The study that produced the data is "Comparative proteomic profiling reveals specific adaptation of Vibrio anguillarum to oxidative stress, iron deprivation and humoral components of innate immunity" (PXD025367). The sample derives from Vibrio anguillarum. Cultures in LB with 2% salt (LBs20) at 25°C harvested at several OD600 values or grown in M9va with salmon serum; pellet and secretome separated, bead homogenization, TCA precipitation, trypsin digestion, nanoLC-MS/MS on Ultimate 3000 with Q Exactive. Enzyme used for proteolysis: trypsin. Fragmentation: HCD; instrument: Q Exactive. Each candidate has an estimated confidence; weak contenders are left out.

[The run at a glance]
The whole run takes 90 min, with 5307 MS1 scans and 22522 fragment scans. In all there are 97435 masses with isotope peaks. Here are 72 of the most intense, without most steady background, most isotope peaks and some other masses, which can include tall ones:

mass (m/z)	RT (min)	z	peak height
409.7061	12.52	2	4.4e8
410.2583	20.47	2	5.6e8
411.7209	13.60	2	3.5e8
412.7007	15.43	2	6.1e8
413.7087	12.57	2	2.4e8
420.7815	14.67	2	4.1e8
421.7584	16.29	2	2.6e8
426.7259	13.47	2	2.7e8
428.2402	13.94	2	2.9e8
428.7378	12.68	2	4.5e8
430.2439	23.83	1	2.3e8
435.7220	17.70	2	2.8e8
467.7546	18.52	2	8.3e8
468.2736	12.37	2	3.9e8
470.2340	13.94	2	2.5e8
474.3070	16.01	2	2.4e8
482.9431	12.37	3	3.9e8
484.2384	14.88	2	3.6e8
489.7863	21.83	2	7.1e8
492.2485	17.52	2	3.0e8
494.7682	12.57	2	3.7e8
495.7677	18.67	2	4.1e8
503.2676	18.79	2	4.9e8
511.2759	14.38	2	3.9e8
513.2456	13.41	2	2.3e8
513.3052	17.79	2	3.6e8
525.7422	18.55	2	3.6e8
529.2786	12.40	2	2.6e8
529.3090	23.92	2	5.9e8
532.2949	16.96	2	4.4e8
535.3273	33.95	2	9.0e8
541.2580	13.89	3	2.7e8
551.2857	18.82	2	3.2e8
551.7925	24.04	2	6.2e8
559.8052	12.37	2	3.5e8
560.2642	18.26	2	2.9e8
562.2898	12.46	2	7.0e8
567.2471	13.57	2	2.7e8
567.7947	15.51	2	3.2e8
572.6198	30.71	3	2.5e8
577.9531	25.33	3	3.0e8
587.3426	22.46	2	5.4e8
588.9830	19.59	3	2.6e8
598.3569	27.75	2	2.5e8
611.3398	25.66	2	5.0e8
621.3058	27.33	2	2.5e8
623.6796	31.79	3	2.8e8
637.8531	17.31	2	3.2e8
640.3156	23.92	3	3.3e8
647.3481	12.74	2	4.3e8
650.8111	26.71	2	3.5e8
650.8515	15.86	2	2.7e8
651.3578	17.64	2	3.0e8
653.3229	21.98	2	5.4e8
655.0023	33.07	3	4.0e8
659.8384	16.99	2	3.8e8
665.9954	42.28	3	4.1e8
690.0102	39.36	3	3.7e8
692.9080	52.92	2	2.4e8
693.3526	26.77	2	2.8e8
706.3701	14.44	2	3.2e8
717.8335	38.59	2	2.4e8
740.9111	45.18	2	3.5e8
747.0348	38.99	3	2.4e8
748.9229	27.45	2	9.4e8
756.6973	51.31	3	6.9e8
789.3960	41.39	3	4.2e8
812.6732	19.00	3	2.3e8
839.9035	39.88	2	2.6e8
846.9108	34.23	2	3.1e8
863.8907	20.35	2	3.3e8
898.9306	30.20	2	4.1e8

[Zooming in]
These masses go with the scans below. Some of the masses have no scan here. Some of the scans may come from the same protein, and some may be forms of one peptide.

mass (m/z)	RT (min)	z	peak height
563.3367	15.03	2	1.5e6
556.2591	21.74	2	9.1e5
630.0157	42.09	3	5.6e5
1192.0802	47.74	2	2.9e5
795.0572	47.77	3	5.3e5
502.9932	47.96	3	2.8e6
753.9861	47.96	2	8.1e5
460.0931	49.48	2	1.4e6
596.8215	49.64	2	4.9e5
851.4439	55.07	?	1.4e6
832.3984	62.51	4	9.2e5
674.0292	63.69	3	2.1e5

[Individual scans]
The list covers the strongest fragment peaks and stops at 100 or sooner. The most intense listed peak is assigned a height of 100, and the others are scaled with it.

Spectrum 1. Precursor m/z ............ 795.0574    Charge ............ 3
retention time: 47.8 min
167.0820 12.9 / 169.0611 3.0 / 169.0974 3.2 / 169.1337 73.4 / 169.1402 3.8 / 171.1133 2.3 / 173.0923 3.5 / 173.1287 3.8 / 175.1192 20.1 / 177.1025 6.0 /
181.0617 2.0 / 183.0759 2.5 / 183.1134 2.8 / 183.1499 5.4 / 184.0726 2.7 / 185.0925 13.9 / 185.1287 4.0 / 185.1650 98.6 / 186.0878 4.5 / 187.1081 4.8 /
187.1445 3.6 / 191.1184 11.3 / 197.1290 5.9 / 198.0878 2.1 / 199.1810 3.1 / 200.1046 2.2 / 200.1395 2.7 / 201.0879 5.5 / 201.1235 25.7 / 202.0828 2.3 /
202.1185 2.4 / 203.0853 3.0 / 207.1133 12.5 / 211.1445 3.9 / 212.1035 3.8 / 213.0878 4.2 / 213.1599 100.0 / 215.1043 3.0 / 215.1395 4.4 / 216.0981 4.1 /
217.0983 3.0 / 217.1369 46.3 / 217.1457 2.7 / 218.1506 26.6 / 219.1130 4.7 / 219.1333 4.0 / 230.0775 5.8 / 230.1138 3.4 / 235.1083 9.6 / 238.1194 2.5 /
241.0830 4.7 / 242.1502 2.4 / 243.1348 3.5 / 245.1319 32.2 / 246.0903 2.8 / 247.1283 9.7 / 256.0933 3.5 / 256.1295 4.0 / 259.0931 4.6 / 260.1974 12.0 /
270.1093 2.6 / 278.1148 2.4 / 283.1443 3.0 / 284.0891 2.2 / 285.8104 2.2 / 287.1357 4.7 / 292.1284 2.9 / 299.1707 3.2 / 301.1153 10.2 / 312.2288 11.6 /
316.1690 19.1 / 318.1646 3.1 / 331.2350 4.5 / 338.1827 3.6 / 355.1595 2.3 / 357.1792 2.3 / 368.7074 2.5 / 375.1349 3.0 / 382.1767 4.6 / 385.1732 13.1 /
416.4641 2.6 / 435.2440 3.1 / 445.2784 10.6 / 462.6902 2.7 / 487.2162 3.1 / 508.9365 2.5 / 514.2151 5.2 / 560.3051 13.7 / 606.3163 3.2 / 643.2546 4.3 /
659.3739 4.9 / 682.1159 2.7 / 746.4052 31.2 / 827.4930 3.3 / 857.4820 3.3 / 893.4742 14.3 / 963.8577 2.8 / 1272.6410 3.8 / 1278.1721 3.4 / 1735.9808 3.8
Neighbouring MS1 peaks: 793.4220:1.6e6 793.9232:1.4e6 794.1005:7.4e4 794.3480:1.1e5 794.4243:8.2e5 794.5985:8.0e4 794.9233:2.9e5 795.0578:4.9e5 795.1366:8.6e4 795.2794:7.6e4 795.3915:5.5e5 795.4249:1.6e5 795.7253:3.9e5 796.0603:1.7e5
Matches:
* LVVPSAEEEMNSGFFSVDNALK | 90%
Protein: Thiamine pyrophosphate-binding protein (EAY07_07235, A0AAW4AUV2)
Explained peaks:
a(2)	185.17
b(2)	213.16
internal PSA-H2O	238.12
internal PSA	256.13
y(2)	260.20
internal SGF	292.13
internal NAL	299.17
internal DNA	301.12
b(3)	312.23
y(3)	331.24
internal EMN	375.13
internal FFS	382.18
internal PSAE	385.17
y(4)	445.28
internal PSAEE	514.22
y(5)	560.31
internal PSAEEE	643.25
y(6)	659.37
y(7)	746.41
y(8)	893.47

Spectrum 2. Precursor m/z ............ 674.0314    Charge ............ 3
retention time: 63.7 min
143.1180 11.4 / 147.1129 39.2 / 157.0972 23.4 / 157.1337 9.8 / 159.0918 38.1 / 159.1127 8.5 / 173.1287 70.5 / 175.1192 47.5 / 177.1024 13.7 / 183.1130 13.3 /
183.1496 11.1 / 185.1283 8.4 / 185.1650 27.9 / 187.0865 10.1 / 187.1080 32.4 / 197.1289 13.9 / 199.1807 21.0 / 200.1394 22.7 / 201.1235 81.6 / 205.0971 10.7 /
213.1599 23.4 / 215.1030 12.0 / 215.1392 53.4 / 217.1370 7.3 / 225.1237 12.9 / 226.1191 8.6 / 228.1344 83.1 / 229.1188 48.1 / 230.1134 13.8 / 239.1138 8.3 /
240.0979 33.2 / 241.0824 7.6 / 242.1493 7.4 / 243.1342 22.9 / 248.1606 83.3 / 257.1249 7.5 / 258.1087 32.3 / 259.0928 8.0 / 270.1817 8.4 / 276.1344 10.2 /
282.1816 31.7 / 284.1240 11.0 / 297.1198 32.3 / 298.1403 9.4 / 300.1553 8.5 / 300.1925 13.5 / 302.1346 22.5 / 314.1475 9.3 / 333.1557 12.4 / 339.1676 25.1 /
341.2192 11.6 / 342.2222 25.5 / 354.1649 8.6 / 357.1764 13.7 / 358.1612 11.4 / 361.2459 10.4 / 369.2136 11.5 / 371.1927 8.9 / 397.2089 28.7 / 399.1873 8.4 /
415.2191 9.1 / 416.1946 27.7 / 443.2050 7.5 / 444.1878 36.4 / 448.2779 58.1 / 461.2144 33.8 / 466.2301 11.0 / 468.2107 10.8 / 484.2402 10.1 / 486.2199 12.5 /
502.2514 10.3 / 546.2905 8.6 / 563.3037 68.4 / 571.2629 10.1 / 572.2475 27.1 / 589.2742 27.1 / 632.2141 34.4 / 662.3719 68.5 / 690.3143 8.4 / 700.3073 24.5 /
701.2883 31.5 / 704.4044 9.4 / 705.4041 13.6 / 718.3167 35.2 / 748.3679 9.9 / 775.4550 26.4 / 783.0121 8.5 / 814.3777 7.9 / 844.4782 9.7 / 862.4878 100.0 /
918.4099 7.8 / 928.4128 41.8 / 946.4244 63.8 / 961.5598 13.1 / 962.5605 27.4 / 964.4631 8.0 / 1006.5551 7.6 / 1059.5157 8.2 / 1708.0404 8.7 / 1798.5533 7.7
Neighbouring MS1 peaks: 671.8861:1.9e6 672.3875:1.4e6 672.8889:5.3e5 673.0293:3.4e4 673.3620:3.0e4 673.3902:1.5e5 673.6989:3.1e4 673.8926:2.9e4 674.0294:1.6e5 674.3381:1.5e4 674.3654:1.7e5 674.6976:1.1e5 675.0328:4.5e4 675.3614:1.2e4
Matches:
* QQGFQELDIVSLVDSITK | 90%
Protein: Thiamine pyrophosphate-binding protein (EAY07_07235, A0AAW4AUV2)
Explained peaks:
y(1)	147.11
internal VS-CO	159.11
internal SL-CO	173.13
internal GF-CO	177.10
internal SL-H2O	183.11
internal IV-CO	185.17
internal VS	187.11
internal IT-H2O	197.13
internal SL	201.12
internal GF	205.10
internal IV	213.16
internal VD	215.10
internal IT	215.14
internal EL-H2O	225.12
internal LD	229.12
internal QE-CO	230.11
b(2)-H2O	239.11
b(2)-NH3	240.10
internal EL	243.13
y(2)	248.16
b(2)	257.12
internal QE	258.11
internal FQ	276.13
internal IVS-H2O	282.18
internal VDS-H2O	284.12
b(3)-NH3	297.12
internal IVS	300.19
internal VDS	302.13
b(3)	314.15
internal QGF	333.16
internal ELD	358.16
y(3)	361.25
internal QEL	371.19
internal DIVS	415.22
b(4)-H2O	443.21
b(4)-NH3	444.19
y(4)	448.28
b(4)	461.21
internal QELD	486.22
y(5)	563.30
b(5)-H2O	571.26
b(5)-NH3	572.25
b(5)	589.27
y(6)	662.37
b(6)-H2O	700.31
b(6)-NH3	701.29
b(6)	718.32
y(7)	775.46
b(7)-NH3	814.38
y(8)-H2O	844.48
y(8)	862.49
b(8)-H2O	928.41
b(8)	946.42
y(9)	961.56
b(9)	1059.52

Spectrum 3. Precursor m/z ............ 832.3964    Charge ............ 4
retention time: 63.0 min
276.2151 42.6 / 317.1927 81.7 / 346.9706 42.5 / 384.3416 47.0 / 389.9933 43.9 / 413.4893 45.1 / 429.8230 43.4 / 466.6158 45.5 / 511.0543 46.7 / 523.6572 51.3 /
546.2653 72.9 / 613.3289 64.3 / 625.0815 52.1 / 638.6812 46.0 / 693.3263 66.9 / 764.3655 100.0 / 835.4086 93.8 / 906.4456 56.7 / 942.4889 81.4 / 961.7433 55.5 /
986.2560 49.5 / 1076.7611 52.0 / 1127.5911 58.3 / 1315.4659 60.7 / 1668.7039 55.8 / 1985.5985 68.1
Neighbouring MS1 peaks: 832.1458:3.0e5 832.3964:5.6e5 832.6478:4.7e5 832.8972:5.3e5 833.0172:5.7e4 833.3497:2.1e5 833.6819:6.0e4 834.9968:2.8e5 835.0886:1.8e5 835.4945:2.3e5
Matches: no reliable match
Some peaks fit a peptide that may have been co-isolated: RVEIDESLM[Oxidation]EDDKEMLEDLIAAAFNDAAR, charge 4, m/z 832.15; its peaks: y(3) 317.19, y(5) 546.27, b(5) 613.33, y(7) 764.37, y(8) 835.41, y(9) 906.45, b(8) 942.49

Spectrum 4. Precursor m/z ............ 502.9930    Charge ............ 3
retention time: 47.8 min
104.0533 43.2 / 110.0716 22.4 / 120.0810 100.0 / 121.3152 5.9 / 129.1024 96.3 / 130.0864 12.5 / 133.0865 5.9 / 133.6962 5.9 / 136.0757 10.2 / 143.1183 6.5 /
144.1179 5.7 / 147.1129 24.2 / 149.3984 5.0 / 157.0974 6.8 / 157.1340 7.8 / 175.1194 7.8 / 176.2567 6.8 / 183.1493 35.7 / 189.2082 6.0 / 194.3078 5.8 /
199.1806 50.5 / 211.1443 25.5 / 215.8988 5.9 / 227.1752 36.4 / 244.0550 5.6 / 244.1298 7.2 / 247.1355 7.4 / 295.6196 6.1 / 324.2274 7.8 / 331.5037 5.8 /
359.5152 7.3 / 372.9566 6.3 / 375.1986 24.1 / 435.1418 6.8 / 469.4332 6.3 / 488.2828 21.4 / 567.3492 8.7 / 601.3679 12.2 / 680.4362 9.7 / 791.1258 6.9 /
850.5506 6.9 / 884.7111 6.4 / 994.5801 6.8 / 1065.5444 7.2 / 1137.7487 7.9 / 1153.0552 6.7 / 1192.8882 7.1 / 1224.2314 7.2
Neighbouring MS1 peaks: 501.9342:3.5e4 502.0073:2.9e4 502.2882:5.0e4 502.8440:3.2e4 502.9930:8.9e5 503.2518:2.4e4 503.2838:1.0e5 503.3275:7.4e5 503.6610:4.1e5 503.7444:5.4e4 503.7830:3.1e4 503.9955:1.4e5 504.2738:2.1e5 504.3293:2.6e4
Matches:
* DKIPILIIILNNK | 99%
Protein: Thiamine pyrophosphate-binding protein (EAY07_07235, A0AAW4AUV2)
Explained peaks:
y(1)-H2O	129.10
y(1)-NH3	130.09
y(1)	147.11
b(2)	244.13
y(3)	375.20
y(4)	488.28
b(5)	567.35
y(5)	601.37
b(6)	680.44

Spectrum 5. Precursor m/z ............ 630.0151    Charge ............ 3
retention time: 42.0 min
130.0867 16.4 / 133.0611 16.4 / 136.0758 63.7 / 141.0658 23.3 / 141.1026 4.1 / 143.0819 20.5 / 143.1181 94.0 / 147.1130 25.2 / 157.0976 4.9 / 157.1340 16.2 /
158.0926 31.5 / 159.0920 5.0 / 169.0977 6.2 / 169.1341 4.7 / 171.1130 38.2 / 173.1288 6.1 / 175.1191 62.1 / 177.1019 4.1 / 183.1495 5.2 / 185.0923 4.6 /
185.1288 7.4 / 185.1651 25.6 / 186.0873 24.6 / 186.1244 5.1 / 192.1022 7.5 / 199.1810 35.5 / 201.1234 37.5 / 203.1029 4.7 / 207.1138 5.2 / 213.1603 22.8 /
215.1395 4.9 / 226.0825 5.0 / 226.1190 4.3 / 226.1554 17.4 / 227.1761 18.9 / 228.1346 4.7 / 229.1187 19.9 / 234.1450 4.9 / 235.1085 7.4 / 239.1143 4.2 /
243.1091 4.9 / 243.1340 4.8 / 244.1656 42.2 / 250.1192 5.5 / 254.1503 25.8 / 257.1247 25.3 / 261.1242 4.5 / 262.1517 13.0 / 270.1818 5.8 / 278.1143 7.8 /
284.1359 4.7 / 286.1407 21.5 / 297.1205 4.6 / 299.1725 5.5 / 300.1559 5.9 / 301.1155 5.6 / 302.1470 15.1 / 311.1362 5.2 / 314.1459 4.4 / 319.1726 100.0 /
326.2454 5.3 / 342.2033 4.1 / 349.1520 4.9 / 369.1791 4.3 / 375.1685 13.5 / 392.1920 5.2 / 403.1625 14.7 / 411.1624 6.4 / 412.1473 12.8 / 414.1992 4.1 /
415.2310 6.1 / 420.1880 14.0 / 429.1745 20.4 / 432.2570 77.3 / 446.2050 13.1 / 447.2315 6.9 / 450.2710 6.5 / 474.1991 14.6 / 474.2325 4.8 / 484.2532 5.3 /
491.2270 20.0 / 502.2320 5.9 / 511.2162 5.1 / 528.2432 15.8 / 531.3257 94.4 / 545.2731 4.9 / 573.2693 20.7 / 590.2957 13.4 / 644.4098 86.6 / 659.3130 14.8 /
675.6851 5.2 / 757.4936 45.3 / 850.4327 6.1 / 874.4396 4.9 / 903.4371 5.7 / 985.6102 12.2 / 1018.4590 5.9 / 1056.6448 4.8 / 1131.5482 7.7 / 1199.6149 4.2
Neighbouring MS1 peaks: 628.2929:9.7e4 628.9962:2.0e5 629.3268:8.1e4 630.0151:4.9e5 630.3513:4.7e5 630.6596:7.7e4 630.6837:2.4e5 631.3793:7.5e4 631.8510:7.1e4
Matches:
* AANYAVQNADIIIVLGSR | 99%
Protein: Thiamine pyrophosphate-binding protein (EAY07_07235, A0AAW4AUV2)
Explained peaks:
Imm-Y	136.08
b(2)	143.08
internal AV-CO	143.12
y(1)-NH3	158.09
internal AV	171.11
y(1)	175.12
internal IV-CO	185.17
internal AN	186.09
internal II-CO	199.18
internal DI-CO	201.12
internal YA-CO	207.11
internal IV	213.16
internal II	227.18
internal VQ	228.13
internal DI	229.12
internal YA	235.11
b(3)-H2O	239.11
internal QN	243.11
internal NY-CO	250.12
b(3)	257.12
y(2)	262.15
internal VLG	270.18
internal NY	278.11
internal AVQ	299.17
internal ADI	300.16
internal NAD	301.12
y(3)-NH3	302.15
internal QNA	314.15
y(3)	319.17
internal IIV	326.25
internal DII	342.20
internal ANY	349.15
a(4)	392.19
b(4)-NH3	403.16
internal NADI	414.20
y(4)-NH3	415.23
b(4)	420.19
internal QNAD	429.17
y(4)	432.26
b(5)-NH3	474.20
b(5)	491.23
y(5)	531.33
b(6)-NH3	573.27
b(6)	590.30
y(6)	644.41
y(7)	757.49
b(9)	903.44
y(9)	985.61
b(10)	1018.46
y(10)	1056.64
b(11)	1131.55

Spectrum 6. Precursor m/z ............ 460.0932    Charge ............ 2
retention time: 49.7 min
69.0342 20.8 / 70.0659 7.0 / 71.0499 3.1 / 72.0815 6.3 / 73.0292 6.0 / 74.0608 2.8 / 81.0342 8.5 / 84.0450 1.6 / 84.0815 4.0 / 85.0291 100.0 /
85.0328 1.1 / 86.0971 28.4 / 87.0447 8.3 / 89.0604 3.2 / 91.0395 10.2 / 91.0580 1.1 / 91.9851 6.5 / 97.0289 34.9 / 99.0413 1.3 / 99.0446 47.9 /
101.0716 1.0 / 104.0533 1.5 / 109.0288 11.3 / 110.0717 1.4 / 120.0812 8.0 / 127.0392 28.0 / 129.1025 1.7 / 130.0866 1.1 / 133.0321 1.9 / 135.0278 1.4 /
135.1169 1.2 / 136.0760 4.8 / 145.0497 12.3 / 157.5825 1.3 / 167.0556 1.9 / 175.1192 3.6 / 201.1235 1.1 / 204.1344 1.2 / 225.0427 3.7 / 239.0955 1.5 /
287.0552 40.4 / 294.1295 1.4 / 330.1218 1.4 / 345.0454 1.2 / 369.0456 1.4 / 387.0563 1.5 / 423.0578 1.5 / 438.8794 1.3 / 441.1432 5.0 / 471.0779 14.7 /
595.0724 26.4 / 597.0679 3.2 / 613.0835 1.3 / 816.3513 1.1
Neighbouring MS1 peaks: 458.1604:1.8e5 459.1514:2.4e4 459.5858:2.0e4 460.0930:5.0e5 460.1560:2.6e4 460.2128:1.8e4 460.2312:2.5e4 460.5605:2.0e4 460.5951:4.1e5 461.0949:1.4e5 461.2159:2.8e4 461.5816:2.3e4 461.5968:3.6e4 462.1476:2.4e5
Matches: none found

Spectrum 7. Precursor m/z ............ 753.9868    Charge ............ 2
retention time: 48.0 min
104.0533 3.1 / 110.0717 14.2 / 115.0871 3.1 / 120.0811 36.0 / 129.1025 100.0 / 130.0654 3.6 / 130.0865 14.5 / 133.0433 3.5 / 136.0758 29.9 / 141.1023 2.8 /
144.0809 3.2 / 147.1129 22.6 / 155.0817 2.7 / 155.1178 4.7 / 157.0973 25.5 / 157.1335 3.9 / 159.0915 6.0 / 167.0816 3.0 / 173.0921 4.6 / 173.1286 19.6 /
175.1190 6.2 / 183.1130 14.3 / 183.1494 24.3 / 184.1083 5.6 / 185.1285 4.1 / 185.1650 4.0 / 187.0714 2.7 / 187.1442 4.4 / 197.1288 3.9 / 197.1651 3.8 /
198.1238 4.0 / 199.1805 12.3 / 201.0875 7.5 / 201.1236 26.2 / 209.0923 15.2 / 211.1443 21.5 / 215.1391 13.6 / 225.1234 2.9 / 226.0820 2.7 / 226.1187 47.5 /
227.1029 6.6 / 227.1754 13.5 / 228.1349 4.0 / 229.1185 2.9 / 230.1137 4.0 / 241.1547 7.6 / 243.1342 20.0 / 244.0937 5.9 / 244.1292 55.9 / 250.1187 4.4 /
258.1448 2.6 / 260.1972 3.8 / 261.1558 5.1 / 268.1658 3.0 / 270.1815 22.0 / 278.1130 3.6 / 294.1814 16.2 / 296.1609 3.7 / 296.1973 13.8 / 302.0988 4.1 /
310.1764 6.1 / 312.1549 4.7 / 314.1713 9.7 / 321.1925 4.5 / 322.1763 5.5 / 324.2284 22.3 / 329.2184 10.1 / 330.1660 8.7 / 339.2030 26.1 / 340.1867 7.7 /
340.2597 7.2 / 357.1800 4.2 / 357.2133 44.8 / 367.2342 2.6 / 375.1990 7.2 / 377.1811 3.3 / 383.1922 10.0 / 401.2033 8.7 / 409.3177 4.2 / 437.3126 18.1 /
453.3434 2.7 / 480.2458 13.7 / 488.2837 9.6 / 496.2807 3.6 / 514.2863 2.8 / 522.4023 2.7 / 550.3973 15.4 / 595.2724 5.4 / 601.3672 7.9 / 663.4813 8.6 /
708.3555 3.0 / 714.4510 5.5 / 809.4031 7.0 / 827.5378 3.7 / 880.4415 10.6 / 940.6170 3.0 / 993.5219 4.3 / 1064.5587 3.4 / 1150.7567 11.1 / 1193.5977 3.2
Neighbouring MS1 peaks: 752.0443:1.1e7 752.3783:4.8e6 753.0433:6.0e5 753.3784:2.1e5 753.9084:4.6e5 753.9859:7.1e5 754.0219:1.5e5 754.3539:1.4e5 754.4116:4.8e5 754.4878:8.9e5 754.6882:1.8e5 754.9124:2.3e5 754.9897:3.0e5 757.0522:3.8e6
Same neutral mass as scan 4, in a different charge state and at about the same time. Recurring here: scan 4's b(2), y(1), y(3), y(4) and y(5).
Matches:
* DKIPILIIILNNK | 99%
Protein: Thiamine pyrophosphate-binding protein (EAY07_07235, A0AAW4AUV2)
Explained peaks:
y(1)-H2O	129.10
y(1)-NH3	130.09
y(1)	147.11
b(2)-H2O	226.12
b(2)-NH3	227.10
b(2)	244.13
y(2)	261.16
internal IPI	324.23
a(3)	329.22
b(3)-H2O	339.20
b(3)-NH3	340.19
internal ILI	340.26
b(3)	357.21
y(3)	375.20
internal IPIL	437.31
internal ILII	453.34
y(4)	488.28
internal PILII	550.40
y(5)	601.37
internal PILIII	663.48
y(6)	714.45
y(7)	827.54
y(8)	940.62
y(10)	1150.76
Apparently also in the isolation window: LSIEALATLDGEFK, charge 2, m/z 753.91; its peaks: b(2) 201.12, y(2) 294.18, y(4) 480.25, b(5) 514.29, y(5) 595.27, y(6) 708.36, y(7) 809.40, y(8) 880.44, y(9) 993.52, y(10) 1064.56, y(11) 1193.60

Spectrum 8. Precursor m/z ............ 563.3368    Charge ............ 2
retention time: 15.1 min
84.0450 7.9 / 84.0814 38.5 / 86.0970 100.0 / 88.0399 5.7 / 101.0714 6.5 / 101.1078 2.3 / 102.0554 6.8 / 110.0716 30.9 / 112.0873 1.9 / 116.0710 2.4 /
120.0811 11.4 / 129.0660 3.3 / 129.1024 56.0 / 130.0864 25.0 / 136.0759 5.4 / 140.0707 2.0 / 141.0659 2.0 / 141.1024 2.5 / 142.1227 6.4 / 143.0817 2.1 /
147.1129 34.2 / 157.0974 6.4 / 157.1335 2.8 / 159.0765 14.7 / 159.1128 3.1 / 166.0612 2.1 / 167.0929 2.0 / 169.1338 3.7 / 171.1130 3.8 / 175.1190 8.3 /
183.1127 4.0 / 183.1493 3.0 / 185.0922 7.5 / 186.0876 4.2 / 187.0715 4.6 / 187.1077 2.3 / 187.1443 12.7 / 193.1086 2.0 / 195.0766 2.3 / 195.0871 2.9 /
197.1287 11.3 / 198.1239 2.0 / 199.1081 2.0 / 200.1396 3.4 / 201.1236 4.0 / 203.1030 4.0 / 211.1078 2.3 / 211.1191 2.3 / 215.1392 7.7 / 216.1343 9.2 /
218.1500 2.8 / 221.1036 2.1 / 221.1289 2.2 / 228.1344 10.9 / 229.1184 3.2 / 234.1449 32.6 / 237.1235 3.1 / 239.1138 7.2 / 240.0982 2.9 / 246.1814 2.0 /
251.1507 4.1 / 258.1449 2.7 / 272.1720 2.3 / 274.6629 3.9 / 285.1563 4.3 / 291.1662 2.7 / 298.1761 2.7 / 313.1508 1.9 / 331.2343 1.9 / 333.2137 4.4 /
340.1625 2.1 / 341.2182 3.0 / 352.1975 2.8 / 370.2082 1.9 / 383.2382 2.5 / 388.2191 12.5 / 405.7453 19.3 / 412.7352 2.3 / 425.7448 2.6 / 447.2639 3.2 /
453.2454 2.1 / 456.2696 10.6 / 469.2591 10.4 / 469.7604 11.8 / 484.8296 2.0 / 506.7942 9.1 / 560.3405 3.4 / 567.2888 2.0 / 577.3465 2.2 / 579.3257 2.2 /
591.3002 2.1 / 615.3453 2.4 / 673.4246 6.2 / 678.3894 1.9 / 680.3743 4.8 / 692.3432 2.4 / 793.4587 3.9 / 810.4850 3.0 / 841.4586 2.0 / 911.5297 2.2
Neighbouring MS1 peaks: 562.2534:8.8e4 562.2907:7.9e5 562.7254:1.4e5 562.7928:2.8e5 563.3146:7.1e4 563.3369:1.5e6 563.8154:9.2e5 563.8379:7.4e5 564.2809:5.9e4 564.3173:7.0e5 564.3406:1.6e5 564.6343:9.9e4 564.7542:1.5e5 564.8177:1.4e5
Matches:
* ITTHLNIVSK | 99%
Protein: Thiamine pyrophosphate-binding protein (EAY07_07235, A0AAW4AUV2)
Explained peaks:
Imm-K-NH3	84.08
Imm-L/I	86.10
Imm-K	101.11
Imm-H	110.07
y(1)-H2O	129.10
y(1)-NH3	130.09
y(1)	147.11
internal VS-CO	159.11
internal TT-H2O	185.09
internal VS	187.11
a(2)	187.14
b(2)-H2O	197.13
internal LN-CO	200.14
internal TT	203.10
internal TH-CO	211.12
b(2)	215.14
y(2)-H2O	216.13
internal TH-H2O	221.10
internal LN	228.13
y(2)	234.14
internal TH	239.11
internal HL	251.15
b(5)-H2O++	274.66
b(3)-H2O	298.18
y(3)	333.21
internal TTH	340.16
internal LNI	341.22
internal THL	352.20
y(7)++	405.75
y(8)-H2O++	447.26
b(4)	453.25
y(8)++	456.27
y(9)++	506.79
y(5)	560.34
y(6)	673.42
b(6)	680.37
b(7)	793.46
y(7)	810.49
y(8)	911.53

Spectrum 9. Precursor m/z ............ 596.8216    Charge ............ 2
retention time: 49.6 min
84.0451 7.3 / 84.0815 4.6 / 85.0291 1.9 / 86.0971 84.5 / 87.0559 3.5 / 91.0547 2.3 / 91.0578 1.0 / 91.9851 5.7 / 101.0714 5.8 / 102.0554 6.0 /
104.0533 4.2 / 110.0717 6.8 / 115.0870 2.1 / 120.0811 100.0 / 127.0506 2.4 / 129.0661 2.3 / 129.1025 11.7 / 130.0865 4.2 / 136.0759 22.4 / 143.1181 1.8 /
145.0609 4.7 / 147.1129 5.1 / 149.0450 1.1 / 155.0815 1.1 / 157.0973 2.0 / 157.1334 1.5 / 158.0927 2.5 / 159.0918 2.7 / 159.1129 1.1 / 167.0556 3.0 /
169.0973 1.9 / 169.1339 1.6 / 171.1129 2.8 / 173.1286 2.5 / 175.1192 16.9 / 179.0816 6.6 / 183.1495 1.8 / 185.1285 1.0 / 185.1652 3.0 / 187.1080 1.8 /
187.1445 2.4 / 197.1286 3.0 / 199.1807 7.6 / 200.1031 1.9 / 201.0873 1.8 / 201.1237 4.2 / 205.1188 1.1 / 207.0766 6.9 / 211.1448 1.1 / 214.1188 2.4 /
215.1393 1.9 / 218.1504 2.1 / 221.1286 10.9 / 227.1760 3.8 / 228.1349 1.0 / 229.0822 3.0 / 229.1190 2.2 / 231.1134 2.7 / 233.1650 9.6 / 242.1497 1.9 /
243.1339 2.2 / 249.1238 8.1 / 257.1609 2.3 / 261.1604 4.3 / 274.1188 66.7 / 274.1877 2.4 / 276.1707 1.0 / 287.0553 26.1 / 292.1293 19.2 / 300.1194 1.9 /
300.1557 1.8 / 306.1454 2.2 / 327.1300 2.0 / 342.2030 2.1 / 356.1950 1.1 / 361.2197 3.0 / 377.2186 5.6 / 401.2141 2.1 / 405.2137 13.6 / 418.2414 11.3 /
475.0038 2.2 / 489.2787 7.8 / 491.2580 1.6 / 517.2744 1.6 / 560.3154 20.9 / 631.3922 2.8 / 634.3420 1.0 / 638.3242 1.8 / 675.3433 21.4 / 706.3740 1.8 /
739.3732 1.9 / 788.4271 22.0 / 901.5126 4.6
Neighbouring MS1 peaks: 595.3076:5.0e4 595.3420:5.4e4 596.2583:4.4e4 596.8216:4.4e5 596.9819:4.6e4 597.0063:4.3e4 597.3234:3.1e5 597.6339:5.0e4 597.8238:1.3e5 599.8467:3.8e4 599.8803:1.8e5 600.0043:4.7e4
Matches: unassigned

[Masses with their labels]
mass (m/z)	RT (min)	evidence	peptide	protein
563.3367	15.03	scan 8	ITTHLNIVSK	Thiamine pyrophosphate-binding protein (A0AAW4AUV2)
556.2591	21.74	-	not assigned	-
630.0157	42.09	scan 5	AANYAVQNADIIIVLGSR	Thiamine pyrophosphate-binding protein (A0AAW4AUV2)
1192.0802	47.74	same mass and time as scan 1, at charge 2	LVVPSAEEEMNSGFFSVDNALK	Thiamine pyrophosphate-binding protein (A0AAW4AUV2)
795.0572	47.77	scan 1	LVVPSAEEEMNSGFFSVDNALK	Thiamine pyrophosphate-binding protein (A0AAW4AUV2)
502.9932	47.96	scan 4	DKIPILIIILNNK	Thiamine pyrophosphate-binding protein (A0AAW4AUV2)
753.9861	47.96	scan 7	DKIPILIIILNNK	Thiamine pyrophosphate-binding protein (A0AAW4AUV2)
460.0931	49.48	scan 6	not assigned	-
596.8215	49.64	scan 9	not assigned	-
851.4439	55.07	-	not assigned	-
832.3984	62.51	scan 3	not assigned	-
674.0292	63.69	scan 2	QQGFQELDIVSLVDSITK	Thiamine pyrophosphate-binding protein (A0AAW4AUV2)

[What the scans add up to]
- Scans 1, 2, 4, 5, 7 and 8: 5 peptides of Thiamine pyrophosphate-binding protein (EAY07_07235, A0AAW4AUV2). These scans cover residues 115-132, 185-206, 266-283, 317-326 and 459-471 of its 565 residues.